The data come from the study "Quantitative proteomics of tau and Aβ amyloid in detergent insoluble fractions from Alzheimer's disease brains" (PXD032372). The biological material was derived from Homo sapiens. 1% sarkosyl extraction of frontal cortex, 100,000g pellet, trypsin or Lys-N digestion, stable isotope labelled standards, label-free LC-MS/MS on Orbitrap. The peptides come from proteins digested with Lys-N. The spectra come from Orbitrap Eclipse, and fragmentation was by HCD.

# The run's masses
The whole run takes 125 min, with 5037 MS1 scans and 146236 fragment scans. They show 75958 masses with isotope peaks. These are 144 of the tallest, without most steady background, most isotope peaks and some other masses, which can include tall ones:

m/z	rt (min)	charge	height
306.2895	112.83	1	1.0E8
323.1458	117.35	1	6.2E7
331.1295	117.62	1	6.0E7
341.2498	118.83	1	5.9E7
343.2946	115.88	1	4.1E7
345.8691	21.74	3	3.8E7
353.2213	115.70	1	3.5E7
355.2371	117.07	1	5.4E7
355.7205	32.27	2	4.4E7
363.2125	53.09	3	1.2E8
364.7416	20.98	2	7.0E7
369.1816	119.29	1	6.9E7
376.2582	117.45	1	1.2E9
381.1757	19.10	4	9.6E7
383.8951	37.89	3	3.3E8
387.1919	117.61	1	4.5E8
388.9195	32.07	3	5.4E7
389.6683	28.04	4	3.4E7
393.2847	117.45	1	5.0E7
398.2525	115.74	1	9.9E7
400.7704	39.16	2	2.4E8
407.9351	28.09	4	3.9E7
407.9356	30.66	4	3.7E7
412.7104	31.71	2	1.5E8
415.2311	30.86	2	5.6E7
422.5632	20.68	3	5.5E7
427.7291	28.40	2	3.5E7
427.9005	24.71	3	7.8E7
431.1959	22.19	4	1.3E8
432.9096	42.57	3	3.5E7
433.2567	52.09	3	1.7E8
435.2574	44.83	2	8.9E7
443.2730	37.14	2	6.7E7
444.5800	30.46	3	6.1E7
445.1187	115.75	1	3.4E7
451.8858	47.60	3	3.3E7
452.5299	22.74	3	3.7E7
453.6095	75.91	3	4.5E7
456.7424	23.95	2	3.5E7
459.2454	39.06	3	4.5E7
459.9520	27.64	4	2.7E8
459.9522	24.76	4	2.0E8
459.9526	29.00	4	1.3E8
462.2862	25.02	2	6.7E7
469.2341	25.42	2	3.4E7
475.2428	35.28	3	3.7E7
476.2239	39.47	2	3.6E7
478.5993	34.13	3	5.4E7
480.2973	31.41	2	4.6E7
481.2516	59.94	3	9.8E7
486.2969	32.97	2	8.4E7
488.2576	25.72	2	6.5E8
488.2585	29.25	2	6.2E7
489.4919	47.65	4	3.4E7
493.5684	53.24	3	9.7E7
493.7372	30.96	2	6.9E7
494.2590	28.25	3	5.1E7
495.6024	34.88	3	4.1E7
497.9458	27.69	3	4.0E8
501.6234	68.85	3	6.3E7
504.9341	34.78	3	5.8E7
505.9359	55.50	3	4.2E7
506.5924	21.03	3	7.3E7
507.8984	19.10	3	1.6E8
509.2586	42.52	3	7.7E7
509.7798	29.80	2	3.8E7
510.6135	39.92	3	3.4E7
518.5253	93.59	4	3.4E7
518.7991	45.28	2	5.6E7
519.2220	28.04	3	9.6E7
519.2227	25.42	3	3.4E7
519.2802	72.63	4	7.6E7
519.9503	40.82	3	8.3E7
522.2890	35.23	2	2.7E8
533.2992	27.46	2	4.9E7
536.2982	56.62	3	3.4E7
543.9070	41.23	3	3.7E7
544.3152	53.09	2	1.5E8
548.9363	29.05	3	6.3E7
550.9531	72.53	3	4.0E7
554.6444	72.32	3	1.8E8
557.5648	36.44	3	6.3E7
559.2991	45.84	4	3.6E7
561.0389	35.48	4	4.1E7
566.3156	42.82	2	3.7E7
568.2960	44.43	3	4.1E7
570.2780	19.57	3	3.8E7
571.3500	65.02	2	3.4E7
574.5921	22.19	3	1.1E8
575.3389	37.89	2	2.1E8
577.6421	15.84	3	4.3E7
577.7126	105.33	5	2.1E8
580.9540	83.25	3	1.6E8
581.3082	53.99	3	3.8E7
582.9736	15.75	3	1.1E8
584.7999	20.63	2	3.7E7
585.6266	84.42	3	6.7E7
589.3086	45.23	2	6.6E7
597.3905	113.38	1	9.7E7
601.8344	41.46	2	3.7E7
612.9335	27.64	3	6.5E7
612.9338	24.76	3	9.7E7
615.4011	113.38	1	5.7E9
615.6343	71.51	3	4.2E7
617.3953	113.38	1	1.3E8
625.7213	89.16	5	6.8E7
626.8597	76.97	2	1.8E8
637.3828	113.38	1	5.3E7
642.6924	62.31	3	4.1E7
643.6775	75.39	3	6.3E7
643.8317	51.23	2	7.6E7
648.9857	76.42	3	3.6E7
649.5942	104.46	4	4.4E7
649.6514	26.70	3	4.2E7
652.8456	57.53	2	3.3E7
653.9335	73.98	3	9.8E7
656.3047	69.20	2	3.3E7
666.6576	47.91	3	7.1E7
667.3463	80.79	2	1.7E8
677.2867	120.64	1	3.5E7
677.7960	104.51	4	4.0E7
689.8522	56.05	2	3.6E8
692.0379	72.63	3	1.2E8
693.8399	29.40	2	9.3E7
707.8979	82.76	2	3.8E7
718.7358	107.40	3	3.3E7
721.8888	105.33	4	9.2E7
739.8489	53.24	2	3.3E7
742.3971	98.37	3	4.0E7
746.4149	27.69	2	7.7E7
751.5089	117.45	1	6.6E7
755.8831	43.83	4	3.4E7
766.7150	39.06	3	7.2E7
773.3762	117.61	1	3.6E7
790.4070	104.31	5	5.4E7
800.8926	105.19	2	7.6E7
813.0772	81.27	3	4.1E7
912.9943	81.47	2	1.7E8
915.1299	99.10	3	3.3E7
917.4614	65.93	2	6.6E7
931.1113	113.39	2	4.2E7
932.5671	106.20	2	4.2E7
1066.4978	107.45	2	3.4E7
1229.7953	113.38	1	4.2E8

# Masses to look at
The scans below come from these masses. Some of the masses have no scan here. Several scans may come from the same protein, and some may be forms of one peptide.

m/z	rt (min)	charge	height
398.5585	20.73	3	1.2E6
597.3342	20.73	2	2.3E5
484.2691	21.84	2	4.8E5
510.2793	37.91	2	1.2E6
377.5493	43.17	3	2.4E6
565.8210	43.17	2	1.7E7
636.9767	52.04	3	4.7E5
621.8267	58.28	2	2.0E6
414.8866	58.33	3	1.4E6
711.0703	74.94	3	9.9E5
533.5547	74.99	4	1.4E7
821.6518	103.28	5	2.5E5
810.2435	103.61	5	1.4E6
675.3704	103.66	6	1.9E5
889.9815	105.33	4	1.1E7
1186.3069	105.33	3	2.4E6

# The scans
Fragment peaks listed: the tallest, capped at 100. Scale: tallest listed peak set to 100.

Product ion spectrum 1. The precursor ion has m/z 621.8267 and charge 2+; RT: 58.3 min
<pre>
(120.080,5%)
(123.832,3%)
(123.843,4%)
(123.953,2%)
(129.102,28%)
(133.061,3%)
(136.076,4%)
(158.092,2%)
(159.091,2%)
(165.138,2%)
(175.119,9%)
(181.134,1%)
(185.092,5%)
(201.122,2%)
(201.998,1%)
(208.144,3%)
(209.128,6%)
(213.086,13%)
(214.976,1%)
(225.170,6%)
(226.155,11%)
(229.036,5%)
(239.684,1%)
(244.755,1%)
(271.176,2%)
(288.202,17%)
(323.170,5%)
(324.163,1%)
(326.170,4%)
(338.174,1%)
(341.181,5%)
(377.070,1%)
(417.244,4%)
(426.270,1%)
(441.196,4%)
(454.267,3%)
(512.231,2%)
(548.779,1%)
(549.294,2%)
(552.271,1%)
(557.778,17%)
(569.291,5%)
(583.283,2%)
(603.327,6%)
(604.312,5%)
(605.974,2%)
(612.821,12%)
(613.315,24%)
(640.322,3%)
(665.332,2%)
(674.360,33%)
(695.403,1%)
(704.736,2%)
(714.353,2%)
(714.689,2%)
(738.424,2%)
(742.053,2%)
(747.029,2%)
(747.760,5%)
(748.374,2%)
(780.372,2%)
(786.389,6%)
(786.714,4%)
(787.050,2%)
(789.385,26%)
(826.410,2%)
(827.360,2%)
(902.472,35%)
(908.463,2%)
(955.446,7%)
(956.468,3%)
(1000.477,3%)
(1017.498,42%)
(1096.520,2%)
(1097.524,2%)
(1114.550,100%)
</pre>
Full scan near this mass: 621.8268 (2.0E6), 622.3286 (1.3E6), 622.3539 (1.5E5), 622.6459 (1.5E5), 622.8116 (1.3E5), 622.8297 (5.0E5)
Candidates:
  KPDIDAWELR | confident, 99%
Protein: Cytochrome c oxidase subunit 5A, mitochondrial (COX5A, P20674)
Peaks accounted for:
m/z 1114.550: y9
m/z 1017.498: y8
m/z 902.472: y7
m/z 674.360: y5
m/z 789.385: y6
m/z 613.315: precursor-NH3++
m/z 288.202: y2
m/z 557.778: y9++
m/z 213.086: int. PD
m/z 612.821: precursor-H2O++
m/z 226.155: b2
m/z 175.119: y1
m/z 955.446: b8
m/z 209.128: b2-NH3
m/z 603.327: y4
m/z 185.092: int. PD-CO
m/z 341.181: b3
m/z 323.170: b3-H2O
m/z 569.291: b5
m/z 441.196: int. PDID
m/z 326.170: int. PDI
m/z 417.244: y3
m/z 1000.477: y8-NH3
m/z 208.144: b2-H2O
m/z 454.267: b4
m/z 640.322: b6
m/z 271.176: y2-NH3
m/z 159.091: imm. W
m/z 512.231: int. PDIDA
m/z 158.092: y1-NH3
m/z 826.410: b7
m/z 1097.524: y9-NH3
m/z 548.779: y9-H2O++
m/z 426.270: a4
m/z 552.271: b5-NH3

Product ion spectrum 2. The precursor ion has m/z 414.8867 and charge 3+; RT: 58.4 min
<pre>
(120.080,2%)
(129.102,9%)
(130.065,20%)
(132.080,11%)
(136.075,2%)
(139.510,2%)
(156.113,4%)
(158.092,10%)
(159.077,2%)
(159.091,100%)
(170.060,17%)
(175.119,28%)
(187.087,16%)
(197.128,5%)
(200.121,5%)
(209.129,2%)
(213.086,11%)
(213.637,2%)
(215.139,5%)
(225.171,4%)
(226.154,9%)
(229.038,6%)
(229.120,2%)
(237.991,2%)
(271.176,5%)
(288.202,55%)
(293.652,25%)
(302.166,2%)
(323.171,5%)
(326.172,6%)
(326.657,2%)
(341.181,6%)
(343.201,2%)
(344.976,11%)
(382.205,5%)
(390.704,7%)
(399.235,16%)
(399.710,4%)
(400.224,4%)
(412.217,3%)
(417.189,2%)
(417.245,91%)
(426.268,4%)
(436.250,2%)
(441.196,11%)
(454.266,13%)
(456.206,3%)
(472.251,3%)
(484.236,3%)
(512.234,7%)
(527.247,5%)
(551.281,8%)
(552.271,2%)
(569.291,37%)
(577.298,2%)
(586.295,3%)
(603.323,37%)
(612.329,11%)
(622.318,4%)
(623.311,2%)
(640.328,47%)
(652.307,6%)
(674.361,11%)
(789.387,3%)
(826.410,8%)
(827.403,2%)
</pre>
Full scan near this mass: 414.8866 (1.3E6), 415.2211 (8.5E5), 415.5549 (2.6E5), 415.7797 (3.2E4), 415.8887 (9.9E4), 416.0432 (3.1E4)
The same neutral mass as scan 1, in a different charge state and at about the same time. Recurring here: scan 1's b6, b7, y1, y2, y3, y4, y5 and y6.
Candidates:
  KPDIDAWELR | confident, 99%
Protein: Cytochrome c oxidase subunit 5A, mitochondrial (COX5A, P20674)
Peaks accounted for:
m/z 159.091: imm. W
m/z 417.245: y3
m/z 288.202: y2
m/z 640.328: b6
m/z 569.291: b5
m/z 603.323: y4
m/z 175.119: y1
m/z 293.652: y4-NH3++
m/z 399.235: y3-H2O
m/z 454.266: b4
m/z 612.329: a6
m/z 674.361: y5
m/z 441.196: int. PDID
m/z 213.086: int. PD
m/z 158.092: y1-NH3
m/z 226.154: b2
m/z 826.410: b7
m/z 551.281: b5-H2O
m/z 512.234: int. PDIDA
m/z 326.172: int. PDI
m/z 341.181: b3
m/z 200.121: y3-H2O++
m/z 323.171: b3-H2O
m/z 271.176: y2-NH3
m/z 426.268: a4
m/z 622.318: b6-H2O
m/z 789.387: y6
m/z 586.295: y4-NH3
m/z 229.120: int. DI
m/z 209.129: y3++
m/z 302.166: y4++
m/z 436.250: b4-H2O
m/z 552.271: b5-NH3

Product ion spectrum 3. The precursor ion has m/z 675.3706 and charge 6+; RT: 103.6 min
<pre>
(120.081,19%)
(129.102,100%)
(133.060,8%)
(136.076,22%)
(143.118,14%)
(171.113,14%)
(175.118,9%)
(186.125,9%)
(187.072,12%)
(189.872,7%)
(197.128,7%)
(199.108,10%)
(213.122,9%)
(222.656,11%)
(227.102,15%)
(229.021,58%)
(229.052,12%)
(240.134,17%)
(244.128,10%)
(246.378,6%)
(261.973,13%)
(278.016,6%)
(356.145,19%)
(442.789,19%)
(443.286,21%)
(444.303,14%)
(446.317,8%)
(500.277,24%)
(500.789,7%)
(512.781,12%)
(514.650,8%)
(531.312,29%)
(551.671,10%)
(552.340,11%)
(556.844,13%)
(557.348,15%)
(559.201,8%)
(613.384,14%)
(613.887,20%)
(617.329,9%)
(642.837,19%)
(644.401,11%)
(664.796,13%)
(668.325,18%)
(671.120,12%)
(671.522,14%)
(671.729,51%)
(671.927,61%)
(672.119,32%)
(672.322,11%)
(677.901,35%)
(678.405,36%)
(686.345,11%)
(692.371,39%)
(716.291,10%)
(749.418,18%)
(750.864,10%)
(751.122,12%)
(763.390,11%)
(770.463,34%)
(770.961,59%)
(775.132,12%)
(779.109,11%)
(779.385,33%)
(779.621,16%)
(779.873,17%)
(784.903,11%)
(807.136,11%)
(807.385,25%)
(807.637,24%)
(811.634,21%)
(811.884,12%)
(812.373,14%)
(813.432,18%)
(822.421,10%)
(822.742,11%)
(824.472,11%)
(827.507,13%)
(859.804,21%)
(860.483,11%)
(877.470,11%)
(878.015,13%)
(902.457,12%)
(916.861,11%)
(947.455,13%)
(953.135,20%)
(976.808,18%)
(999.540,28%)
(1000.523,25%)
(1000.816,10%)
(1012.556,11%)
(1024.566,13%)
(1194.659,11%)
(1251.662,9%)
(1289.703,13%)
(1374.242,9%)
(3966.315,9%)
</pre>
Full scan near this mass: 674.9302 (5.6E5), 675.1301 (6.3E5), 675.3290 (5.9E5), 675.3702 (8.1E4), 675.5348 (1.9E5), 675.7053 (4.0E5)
Candidates:
  KAGPHKEIYPYVIQELRPTLNELGISTPEELGLDKV | probable, 90%
Protein: Cytochrome c oxidase subunit 5A, mitochondrial (COX5A, P20674)
Peaks accounted for:
m/z 692.371: b12++
m/z 531.312: y5
m/z 999.540: y9
m/z 500.277: y9++
m/z 136.076: imm. Y
m/z 859.804: b22+++
m/z 120.081: b3-H2O++
m/z 642.837: b11++
m/z 240.134: b3-NH3
m/z 1024.566: b9
m/z 512.781: b9++
m/z 877.470: b15++
m/z 1012.556: precursor++++
m/z 644.401: y6
m/z 1374.242: b24++

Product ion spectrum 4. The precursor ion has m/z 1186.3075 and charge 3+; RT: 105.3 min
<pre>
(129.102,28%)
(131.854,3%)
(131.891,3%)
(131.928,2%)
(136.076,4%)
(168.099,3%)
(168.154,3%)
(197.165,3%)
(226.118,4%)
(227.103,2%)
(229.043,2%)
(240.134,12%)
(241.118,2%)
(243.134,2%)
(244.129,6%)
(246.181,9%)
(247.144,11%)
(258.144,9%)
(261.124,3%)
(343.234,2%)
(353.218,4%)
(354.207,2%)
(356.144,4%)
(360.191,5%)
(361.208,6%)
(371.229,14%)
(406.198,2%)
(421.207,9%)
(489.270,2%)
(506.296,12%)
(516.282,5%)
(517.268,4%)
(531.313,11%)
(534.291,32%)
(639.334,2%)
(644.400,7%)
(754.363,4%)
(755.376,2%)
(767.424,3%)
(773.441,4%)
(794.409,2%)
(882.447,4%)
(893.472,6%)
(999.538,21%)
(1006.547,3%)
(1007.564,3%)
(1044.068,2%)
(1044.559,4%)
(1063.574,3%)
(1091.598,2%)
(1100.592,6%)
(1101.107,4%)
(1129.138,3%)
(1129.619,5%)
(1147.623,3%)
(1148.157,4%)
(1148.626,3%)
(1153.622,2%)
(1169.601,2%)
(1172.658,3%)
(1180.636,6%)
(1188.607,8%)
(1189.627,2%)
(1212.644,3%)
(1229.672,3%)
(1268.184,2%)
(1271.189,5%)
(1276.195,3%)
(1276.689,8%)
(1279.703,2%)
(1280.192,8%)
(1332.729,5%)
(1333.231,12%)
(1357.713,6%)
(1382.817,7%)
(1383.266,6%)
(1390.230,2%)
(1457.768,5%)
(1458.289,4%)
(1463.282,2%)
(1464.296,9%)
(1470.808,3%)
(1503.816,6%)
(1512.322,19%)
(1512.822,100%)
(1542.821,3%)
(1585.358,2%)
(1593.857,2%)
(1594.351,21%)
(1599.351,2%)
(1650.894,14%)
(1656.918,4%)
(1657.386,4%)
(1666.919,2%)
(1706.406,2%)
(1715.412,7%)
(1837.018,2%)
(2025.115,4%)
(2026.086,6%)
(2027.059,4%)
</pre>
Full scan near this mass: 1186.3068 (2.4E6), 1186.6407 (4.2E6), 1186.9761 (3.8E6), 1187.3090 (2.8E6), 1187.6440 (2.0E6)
Relative to scan 3, this peptide measures about 490.28 Da lighter. The peaks in common include that scan's y5, y6 and y9. Moved by the same mass: that scan's b9 to 534.291 (b4 here).
Candidates:
  KEIYPYVIQELRPTLNELGISTPEELGLDKV | confident, 99%
Protein: Cytochrome c oxidase subunit 5A, mitochondrial (COX5A, P20674)
Peaks accounted for:
m/z 534.291: b4
m/z 999.538: y9
m/z 1512.322: y27++
m/z 371.229: b3
m/z 506.296: a4
m/z 240.134: b2-H2O
m/z 1333.231: y24++ isotope
m/z 531.313: y5
m/z 258.144: b2
m/z 246.181: y2
m/z 644.400: y6
m/z 1180.636: precursor-NH3+++
m/z 1503.816: y27-NH3++
m/z 1100.592: y10
m/z 361.208: y3
m/z 893.472: b7
m/z 1357.713: y13
m/z 1271.189: b22-NH3++
m/z 516.282: b4-H2O
m/z 1332.729: y24++
m/z 360.191: int. PYV
m/z 773.441: y7
m/z 356.144: int. PEE
m/z 136.076: imm. Y
m/z 2025.115: y19
m/z 353.218: b3-H2O
m/z 517.268: b4-NH3
m/z 1006.547: b8
m/z 1470.808: y14
m/z 1276.195: y23++
m/z 1147.623: y21++
m/z 354.207: b3-NH3
m/z 794.409: b6
m/z 1593.857: y28++
m/z 1169.601: y11-H2O
m/z 1585.358: y28-NH3++
m/z 343.234: a3
m/z 1279.703: b22++
m/z 241.118: b2-NH3
m/z 1091.598: b18-H2O++
m/z 639.334: int. PEELGL
m/z 1706.406: y30-NH3++
m/z 406.198: int. EIY
m/z 1044.068: b17++

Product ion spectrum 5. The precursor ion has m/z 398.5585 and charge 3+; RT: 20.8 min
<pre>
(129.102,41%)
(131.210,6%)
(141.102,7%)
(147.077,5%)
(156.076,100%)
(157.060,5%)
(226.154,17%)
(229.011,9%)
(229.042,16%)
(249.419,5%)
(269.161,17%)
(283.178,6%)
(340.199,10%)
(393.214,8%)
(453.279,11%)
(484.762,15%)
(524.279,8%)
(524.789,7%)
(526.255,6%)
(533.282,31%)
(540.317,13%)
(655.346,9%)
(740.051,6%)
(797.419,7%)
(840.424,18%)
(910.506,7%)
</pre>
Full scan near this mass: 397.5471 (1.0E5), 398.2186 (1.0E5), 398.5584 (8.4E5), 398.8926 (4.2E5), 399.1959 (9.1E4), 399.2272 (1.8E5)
Candidates:
  KPKGQN[Deamidated]SLALH | probable, 95%
  KPKGQ[Deamidated]NSLALH | unlikely, 5%
The site of the modification is ambiguous.
Protein: Ras-related protein Ral-A (RALA, P11233)
Peaks accounted for (best match):
m/z 156.076: y1
m/z 533.282: y10++
m/z 840.424: y8
m/z 269.161: y2
m/z 226.154: b2
m/z 484.762: y9++
m/z 540.317: y5
m/z 453.279: y4
m/z 340.199: y3
m/z 655.346: y6
m/z 524.279: y10-H2O++
m/z 283.178: int. PKG

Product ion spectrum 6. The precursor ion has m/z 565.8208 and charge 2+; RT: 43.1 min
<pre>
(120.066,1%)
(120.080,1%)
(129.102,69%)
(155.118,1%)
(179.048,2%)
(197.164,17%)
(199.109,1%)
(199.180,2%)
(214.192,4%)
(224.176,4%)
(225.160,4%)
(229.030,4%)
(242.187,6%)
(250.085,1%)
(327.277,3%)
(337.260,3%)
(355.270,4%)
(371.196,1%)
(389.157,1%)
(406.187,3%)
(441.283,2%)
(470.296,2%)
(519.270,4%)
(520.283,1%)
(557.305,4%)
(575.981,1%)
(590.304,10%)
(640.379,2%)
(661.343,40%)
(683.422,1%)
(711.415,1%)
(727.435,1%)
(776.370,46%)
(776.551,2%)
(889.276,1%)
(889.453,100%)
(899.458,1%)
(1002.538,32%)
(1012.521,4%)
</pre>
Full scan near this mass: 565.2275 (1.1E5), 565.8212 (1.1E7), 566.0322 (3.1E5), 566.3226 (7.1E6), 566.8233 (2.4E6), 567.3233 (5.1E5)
Candidates:
  KIIDAALRAC[Carbamidomethyl] | confident, 99%
Protein: Cytochrome c oxidase subunit 5A, mitochondrial (COX5A, P20674)
Peaks accounted for:
m/z 889.453: y8
m/z 776.370: y7
m/z 661.343: y6
m/z 1002.538: y9
m/z 590.304: y5
m/z 242.187: b2
m/z 355.270: b3
m/z 214.192: a2
m/z 557.305: precursor-NH3++
m/z 224.176: b2-H2O
m/z 225.160: b2-NH3
m/z 519.270: y4
m/z 337.260: b3-H2O
m/z 327.277: a3
m/z 406.187: y3
m/z 470.296: b4
m/z 441.283: b8++
m/z 179.048: y1
m/z 389.157: y3-NH3
m/z 250.085: y2

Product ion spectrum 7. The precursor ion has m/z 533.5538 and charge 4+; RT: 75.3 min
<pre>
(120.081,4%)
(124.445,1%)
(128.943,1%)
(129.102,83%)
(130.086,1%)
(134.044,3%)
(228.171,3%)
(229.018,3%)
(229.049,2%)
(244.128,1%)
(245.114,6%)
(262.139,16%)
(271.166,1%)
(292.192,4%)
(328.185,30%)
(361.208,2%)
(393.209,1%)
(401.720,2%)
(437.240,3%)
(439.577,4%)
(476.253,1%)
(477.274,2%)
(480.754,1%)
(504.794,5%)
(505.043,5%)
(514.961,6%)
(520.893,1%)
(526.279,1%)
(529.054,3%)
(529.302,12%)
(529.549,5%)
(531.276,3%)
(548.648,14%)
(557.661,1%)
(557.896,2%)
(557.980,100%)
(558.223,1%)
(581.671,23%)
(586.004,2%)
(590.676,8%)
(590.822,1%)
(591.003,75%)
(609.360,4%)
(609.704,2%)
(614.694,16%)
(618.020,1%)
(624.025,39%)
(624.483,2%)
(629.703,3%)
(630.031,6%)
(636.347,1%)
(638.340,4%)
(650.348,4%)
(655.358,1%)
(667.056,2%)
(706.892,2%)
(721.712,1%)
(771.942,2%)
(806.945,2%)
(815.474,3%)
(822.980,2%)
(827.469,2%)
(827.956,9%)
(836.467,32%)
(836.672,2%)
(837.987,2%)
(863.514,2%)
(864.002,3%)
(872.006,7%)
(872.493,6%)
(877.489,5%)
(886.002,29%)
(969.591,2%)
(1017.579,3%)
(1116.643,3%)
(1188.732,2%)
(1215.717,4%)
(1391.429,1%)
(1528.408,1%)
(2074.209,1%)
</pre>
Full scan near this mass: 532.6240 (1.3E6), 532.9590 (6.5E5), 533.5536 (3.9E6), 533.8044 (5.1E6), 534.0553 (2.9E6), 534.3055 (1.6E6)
Candidates:
  RRLNDFASTVRILEVVKD | confident, 99%
Protein: Cytochrome c oxidase subunit 5A, mitochondrial (COX5A, P20674)
Peaks accounted for:
m/z 557.980: b14+++
m/z 591.003: b15+++
m/z 624.025: b16+++
m/z 836.467: b14++
m/z 328.185: b5++
m/z 886.002: b15++
m/z 262.139: y2
m/z 529.302: precursor-NH3++++
m/z 827.956: b14-NH3++
m/z 245.114: y2-NH3
m/z 514.961: b13+++
m/z 529.549: precursor-NH3++++ isotope
m/z 877.489: b15-NH3++
m/z 439.577: b11+++
m/z 638.340: b5-NH3
m/z 120.081: imm. F
m/z 650.348: b11-NH3++
m/z 529.054: precursor-H2O++++
m/z 531.276: b9++
m/z 228.171: int. VK
m/z 134.044: y1
m/z 437.240: b7++
m/z 706.892: b12-NH3++
m/z 361.208: y3
m/z 477.274: b12+++
m/z 771.942: b13++
m/z 401.720: b6++
m/z 827.469: b14-H2O++
m/z 480.754: b8++
m/z 393.209: b6-NH3++
m/z 655.358: b5
m/z 244.128: y2-H2O

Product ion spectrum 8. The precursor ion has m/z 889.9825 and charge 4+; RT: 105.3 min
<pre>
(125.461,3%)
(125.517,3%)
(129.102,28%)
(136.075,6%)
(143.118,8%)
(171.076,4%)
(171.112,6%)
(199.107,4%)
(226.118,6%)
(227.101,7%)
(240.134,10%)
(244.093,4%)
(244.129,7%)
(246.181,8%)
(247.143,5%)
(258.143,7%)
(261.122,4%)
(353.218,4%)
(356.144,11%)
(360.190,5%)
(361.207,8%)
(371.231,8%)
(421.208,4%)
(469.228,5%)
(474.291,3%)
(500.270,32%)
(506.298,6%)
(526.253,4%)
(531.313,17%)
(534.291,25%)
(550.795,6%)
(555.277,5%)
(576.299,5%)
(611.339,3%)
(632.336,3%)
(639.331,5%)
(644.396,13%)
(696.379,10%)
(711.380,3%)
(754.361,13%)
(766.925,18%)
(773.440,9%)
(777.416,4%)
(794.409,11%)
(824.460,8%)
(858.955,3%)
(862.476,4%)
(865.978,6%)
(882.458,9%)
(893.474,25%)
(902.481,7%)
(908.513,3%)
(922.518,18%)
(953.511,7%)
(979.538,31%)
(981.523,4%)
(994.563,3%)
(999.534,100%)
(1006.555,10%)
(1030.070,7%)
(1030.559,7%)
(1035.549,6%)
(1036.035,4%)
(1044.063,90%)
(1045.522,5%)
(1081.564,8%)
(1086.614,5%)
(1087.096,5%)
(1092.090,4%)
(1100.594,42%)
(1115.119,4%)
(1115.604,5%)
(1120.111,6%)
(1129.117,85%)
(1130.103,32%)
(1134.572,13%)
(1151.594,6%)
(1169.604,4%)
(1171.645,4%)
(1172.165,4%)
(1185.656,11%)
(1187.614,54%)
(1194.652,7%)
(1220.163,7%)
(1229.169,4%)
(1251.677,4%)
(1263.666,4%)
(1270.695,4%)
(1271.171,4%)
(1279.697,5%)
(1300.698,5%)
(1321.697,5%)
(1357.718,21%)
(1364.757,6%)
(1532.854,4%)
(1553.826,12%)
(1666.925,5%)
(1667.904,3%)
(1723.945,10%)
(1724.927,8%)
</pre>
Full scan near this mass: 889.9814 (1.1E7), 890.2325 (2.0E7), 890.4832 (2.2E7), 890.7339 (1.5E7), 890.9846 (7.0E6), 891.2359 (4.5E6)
Same neutral mass as scan 4, in a different charge state and at about the same time. The peaks in common include that scan's b22++, y2, y3, y5, y6, y7, y9 and y13.
Candidates:
  KEIYPYVIQELRPTLNELGISTPEELGLDKV | confident, 99%
Protein: Cytochrome c oxidase subunit 5A, mitochondrial (COX5A, P20674)
Peaks accounted for:
m/z 999.534: y9
m/z 1044.063: b17++
m/z 1129.117: b19++
m/z 1187.614: y11
m/z 500.270: y9++
m/z 979.538: b16++
m/z 893.474: b7
m/z 534.291: b4
m/z 1357.718: y13
m/z 766.925: b12++
m/z 922.518: b15++
m/z 531.313: y5
m/z 644.396: y6
m/z 1185.656: b20++
m/z 356.144: int. PEE
m/z 794.409: b6
m/z 1006.555: b8
m/z 696.379: b17+++
m/z 240.134: b2-H2O
m/z 773.440: y7
m/z 143.118: int. LG-CO
m/z 246.181: y2
m/z 371.231: b3
m/z 361.207: y3
m/z 244.129: int. DK
m/z 1220.163: b21-H2O++
m/z 227.101: int. PE
m/z 902.481: y8
m/z 258.143: b2
m/z 550.795: y10++
m/z 1120.111: b19-H2O++
m/z 171.112: int. LG
m/z 506.298: a4
m/z 1035.549: b17-NH3++
m/z 136.075: imm. Y
m/z 865.978: b14++
m/z 639.331: int. PEELGL
m/z 1279.697: b22++
m/z 360.190: int. PYV
m/z 469.228: int. PEEL
m/z 1300.698: y12
m/z 555.277: int. PTLNE
m/z 261.122: int. YP
m/z 199.107: int. PT
m/z 1270.695: b22-H2O++
m/z 981.523: y9-H2O
m/z 1169.604: y11-H2O
m/z 1263.666: b10
m/z 1229.169: b21++
m/z 1532.854: b12
m/z 244.093: int. NE
m/z 526.253: int. PEELG
m/z 1271.171: b22-NH3++
m/z 1092.090: b18-NH3++
m/z 353.218: b3-H2O
m/z 632.336: b10++
m/z 474.291: y4

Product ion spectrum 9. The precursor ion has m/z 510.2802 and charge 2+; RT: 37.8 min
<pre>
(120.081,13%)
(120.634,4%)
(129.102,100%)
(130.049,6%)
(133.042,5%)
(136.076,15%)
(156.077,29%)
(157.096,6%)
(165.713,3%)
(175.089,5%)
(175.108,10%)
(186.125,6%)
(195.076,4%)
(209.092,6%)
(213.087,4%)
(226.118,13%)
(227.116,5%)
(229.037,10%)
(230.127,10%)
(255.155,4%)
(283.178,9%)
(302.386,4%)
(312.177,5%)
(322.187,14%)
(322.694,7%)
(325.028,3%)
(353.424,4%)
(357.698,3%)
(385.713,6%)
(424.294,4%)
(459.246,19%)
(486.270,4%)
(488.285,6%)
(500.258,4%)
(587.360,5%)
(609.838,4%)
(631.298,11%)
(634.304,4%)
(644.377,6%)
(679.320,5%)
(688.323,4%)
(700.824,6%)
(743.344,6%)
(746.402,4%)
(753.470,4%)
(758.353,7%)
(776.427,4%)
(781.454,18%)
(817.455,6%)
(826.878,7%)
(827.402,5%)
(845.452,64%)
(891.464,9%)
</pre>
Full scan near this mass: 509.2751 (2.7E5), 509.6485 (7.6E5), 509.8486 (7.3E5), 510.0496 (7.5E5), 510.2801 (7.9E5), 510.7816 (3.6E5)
Candidates:
  KVIM[Oxidation]VGSGGVG | confident, 99%
Protein: Ras-related protein Ral-A (RALA, P11233) (or a close relative)
Peaks accounted for:
m/z 845.452: b9
m/z 781.454: b9-CH4SO
m/z 175.108: y2
m/z 891.464: y10
m/z 322.694: b6++
m/z 817.455: a9
m/z 157.096: y2-H2O
m/z 385.713: b8-H2O++
m/z 644.377: b6
m/z 488.285: b4
m/z 587.360: b5
m/z 679.320: y8
m/z 424.294: b4-CH4SO
m/z 357.698: b7-NH3++

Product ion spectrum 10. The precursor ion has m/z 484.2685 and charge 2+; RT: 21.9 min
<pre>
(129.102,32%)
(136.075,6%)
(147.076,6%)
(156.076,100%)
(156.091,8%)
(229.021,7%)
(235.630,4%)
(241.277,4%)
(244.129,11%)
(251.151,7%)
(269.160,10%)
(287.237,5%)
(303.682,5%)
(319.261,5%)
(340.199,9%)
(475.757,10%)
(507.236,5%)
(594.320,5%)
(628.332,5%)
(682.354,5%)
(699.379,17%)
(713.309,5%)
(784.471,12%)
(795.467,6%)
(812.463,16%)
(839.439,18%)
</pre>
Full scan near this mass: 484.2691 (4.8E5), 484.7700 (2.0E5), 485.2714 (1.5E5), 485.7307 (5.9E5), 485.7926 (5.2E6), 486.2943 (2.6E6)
Relative to scan 5, the neutral mass is about 226.13 Da lighter. The peaks in common include scan 5's y1, y2 and y3.
Candidates:
  KGQNSLALH | confident, 99%
Protein: Ras-related protein Ral-A (RALA, P11233)
Peaks accounted for:
m/z 156.076: y1
m/z 839.439: y8
m/z 699.379: b7
m/z 812.463: b8
m/z 784.471: a8
m/z 269.160: y2
m/z 475.757: precursor-NH3++
m/z 340.199: y3
m/z 251.151: y2-H2O
m/z 682.354: b7-NH3
m/z 628.332: b6

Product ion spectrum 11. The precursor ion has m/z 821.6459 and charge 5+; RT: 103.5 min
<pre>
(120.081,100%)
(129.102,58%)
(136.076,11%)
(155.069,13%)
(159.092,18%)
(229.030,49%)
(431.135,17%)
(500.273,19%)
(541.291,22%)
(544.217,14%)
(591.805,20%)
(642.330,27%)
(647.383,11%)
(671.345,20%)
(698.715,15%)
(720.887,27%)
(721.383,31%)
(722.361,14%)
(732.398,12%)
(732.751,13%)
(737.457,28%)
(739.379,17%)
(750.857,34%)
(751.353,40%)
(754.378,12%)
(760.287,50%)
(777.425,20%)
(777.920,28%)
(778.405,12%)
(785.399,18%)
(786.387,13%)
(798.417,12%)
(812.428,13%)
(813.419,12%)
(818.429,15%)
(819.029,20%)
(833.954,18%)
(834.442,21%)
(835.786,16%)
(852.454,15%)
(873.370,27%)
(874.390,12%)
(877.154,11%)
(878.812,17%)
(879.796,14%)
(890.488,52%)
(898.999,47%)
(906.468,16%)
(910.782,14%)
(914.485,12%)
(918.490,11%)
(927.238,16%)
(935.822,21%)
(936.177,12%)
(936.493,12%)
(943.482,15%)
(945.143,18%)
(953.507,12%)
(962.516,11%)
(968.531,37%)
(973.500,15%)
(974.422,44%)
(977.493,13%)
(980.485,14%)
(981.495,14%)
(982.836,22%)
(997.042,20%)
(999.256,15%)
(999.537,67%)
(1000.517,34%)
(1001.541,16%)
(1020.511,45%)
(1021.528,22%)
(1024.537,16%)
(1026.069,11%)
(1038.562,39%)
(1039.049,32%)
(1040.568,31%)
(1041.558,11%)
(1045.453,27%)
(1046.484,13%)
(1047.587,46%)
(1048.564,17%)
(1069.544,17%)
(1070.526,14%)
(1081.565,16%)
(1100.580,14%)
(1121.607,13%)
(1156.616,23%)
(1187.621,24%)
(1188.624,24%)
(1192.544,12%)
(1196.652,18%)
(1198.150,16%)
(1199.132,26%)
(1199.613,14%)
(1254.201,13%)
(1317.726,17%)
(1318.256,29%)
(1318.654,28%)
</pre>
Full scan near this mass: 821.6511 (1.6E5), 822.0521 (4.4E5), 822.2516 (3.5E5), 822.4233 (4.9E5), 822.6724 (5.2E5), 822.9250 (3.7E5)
Candidates:
  KAGPH[Carbamidomethyl]KEIYPYVIQELRPTLNELGISTPEELGLDKV | unlikely, 20%
  KAGPHK[Carbamidomethyl]EIYPYVIQELRPTLNELGISTPEELGLDKV | unlikely, 10%
  KAGPHKE[Carbamidomethyl]IYPYVIQELRPTLNELGISTPEELGLDKV | unlikely, 10%
The site of the modification is ambiguous.
Protein: Cytochrome c oxidase subunit 5A, mitochondrial (COX5A, P20674), if the peptide is right
Peaks accounted for (best match):
m/z 120.081: b3-H2O++
m/z 999.537: y9
m/z 1040.568: b17++
m/z 721.383: b12++ isotope
m/z 777.920: b13++ isotope
m/z 720.887: b12++
m/z 642.330: y12-NH3++
m/z 1188.624: y11 isotope
m/z 1187.621: y11
m/z 541.291: b9++
m/z 671.345: b11++
m/z 777.425: b13++
m/z 500.273: y9++
m/z 1317.726: b22++
m/z 878.812: b22+++
m/z 1081.565: b9
m/z 835.786: b21+++
m/z 1100.580: y10
m/z 953.507: b16-H2O++
m/z 136.076: imm. Y
m/z 962.516: b16++

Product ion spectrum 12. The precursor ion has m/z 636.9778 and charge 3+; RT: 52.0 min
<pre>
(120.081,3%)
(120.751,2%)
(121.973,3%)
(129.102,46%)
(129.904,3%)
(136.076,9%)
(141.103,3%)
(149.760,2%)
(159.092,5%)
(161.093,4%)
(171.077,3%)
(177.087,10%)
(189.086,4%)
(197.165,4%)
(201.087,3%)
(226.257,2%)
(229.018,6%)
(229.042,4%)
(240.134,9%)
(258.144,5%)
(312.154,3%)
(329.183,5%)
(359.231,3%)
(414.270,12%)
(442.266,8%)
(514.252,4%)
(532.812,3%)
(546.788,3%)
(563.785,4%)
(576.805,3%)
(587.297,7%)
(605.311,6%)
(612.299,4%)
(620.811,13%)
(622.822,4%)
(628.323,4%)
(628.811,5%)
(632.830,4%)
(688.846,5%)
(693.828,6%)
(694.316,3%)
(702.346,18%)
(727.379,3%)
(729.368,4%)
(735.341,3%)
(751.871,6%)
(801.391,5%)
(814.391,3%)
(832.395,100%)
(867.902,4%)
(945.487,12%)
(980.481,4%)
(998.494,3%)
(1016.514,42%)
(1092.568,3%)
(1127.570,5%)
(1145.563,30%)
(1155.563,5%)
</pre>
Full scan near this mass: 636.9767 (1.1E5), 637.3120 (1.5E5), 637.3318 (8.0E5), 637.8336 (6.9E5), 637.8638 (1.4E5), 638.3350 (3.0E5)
Candidates:
  KNRAEQWNVNYVETSA | probable, 90%
Protein: Ras-related protein Ral-A (RALA, P11233)
Peaks accounted for:
m/z 702.346: b11++
m/z 620.811: b10++
m/z 177.087: y2
m/z 136.076: imm. Y
m/z 693.828: b11-NH3++
m/z 751.871: b12++
m/z 159.092: imm. W
m/z 563.785: b9++
m/z 514.252: b8++
m/z 612.299: b10-NH3++
m/z 727.379: b6

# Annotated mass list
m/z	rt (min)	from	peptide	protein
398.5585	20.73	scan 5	KPKGQN[Deamidated]SLALH (site uncertain)	RALA
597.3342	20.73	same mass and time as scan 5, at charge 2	KPKGQN[Deamidated]SLALH (site uncertain)	RALA
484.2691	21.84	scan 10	KGQNSLALH	RALA
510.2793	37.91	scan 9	KVIM[Oxidation]VGSGGVG	RALA (or a close relative)
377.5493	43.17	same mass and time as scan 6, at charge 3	KIIDAALRAC[Carbamidomethyl]	COX5A
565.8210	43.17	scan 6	KIIDAALRAC[Carbamidomethyl]	COX5A
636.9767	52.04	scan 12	KNRAEQWNVNYVETSA	RALA
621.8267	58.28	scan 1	KPDIDAWELR	COX5A
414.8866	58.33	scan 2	KPDIDAWELR	COX5A
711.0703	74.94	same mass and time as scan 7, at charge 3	RRLNDFASTVRILEVVKD	COX5A
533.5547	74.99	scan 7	RRLNDFASTVRILEVVKD	COX5A
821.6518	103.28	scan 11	KAGPH[Carbamidomethyl]KEIYPYVIQELRPTLNELGISTPEELGLDKV (only a guess)	COX5A, if the peptide is right
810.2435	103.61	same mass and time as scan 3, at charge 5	KAGPHKEIYPYVIQELRPTLNELGISTPEELGLDKV	COX5A
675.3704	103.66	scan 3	KAGPHKEIYPYVIQELRPTLNELGISTPEELGLDKV	COX5A
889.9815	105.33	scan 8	KEIYPYVIQELRPTLNELGISTPEELGLDKV	COX5A
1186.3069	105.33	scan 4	KEIYPYVIQELRPTLNELGISTPEELGLDKV	COX5A

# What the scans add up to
- Scans 1, 2, 3, 4, 6, 7 and 8: 5 peptides of Cytochrome c oxidase subunit 5A, mitochondrial (COX5A, P20674). These scans cover residues 62-71 and 87-150 of its 150 residues. Scan 11 may belong here too.
- Scans 5, 9, 10 and 12: 4 peptides of Ras-related protein Ral-A (RALA, P11233). These scans cover residues 5-26 and 143-158 of its 206 residues. 1 of the peptides could also come from a close relative.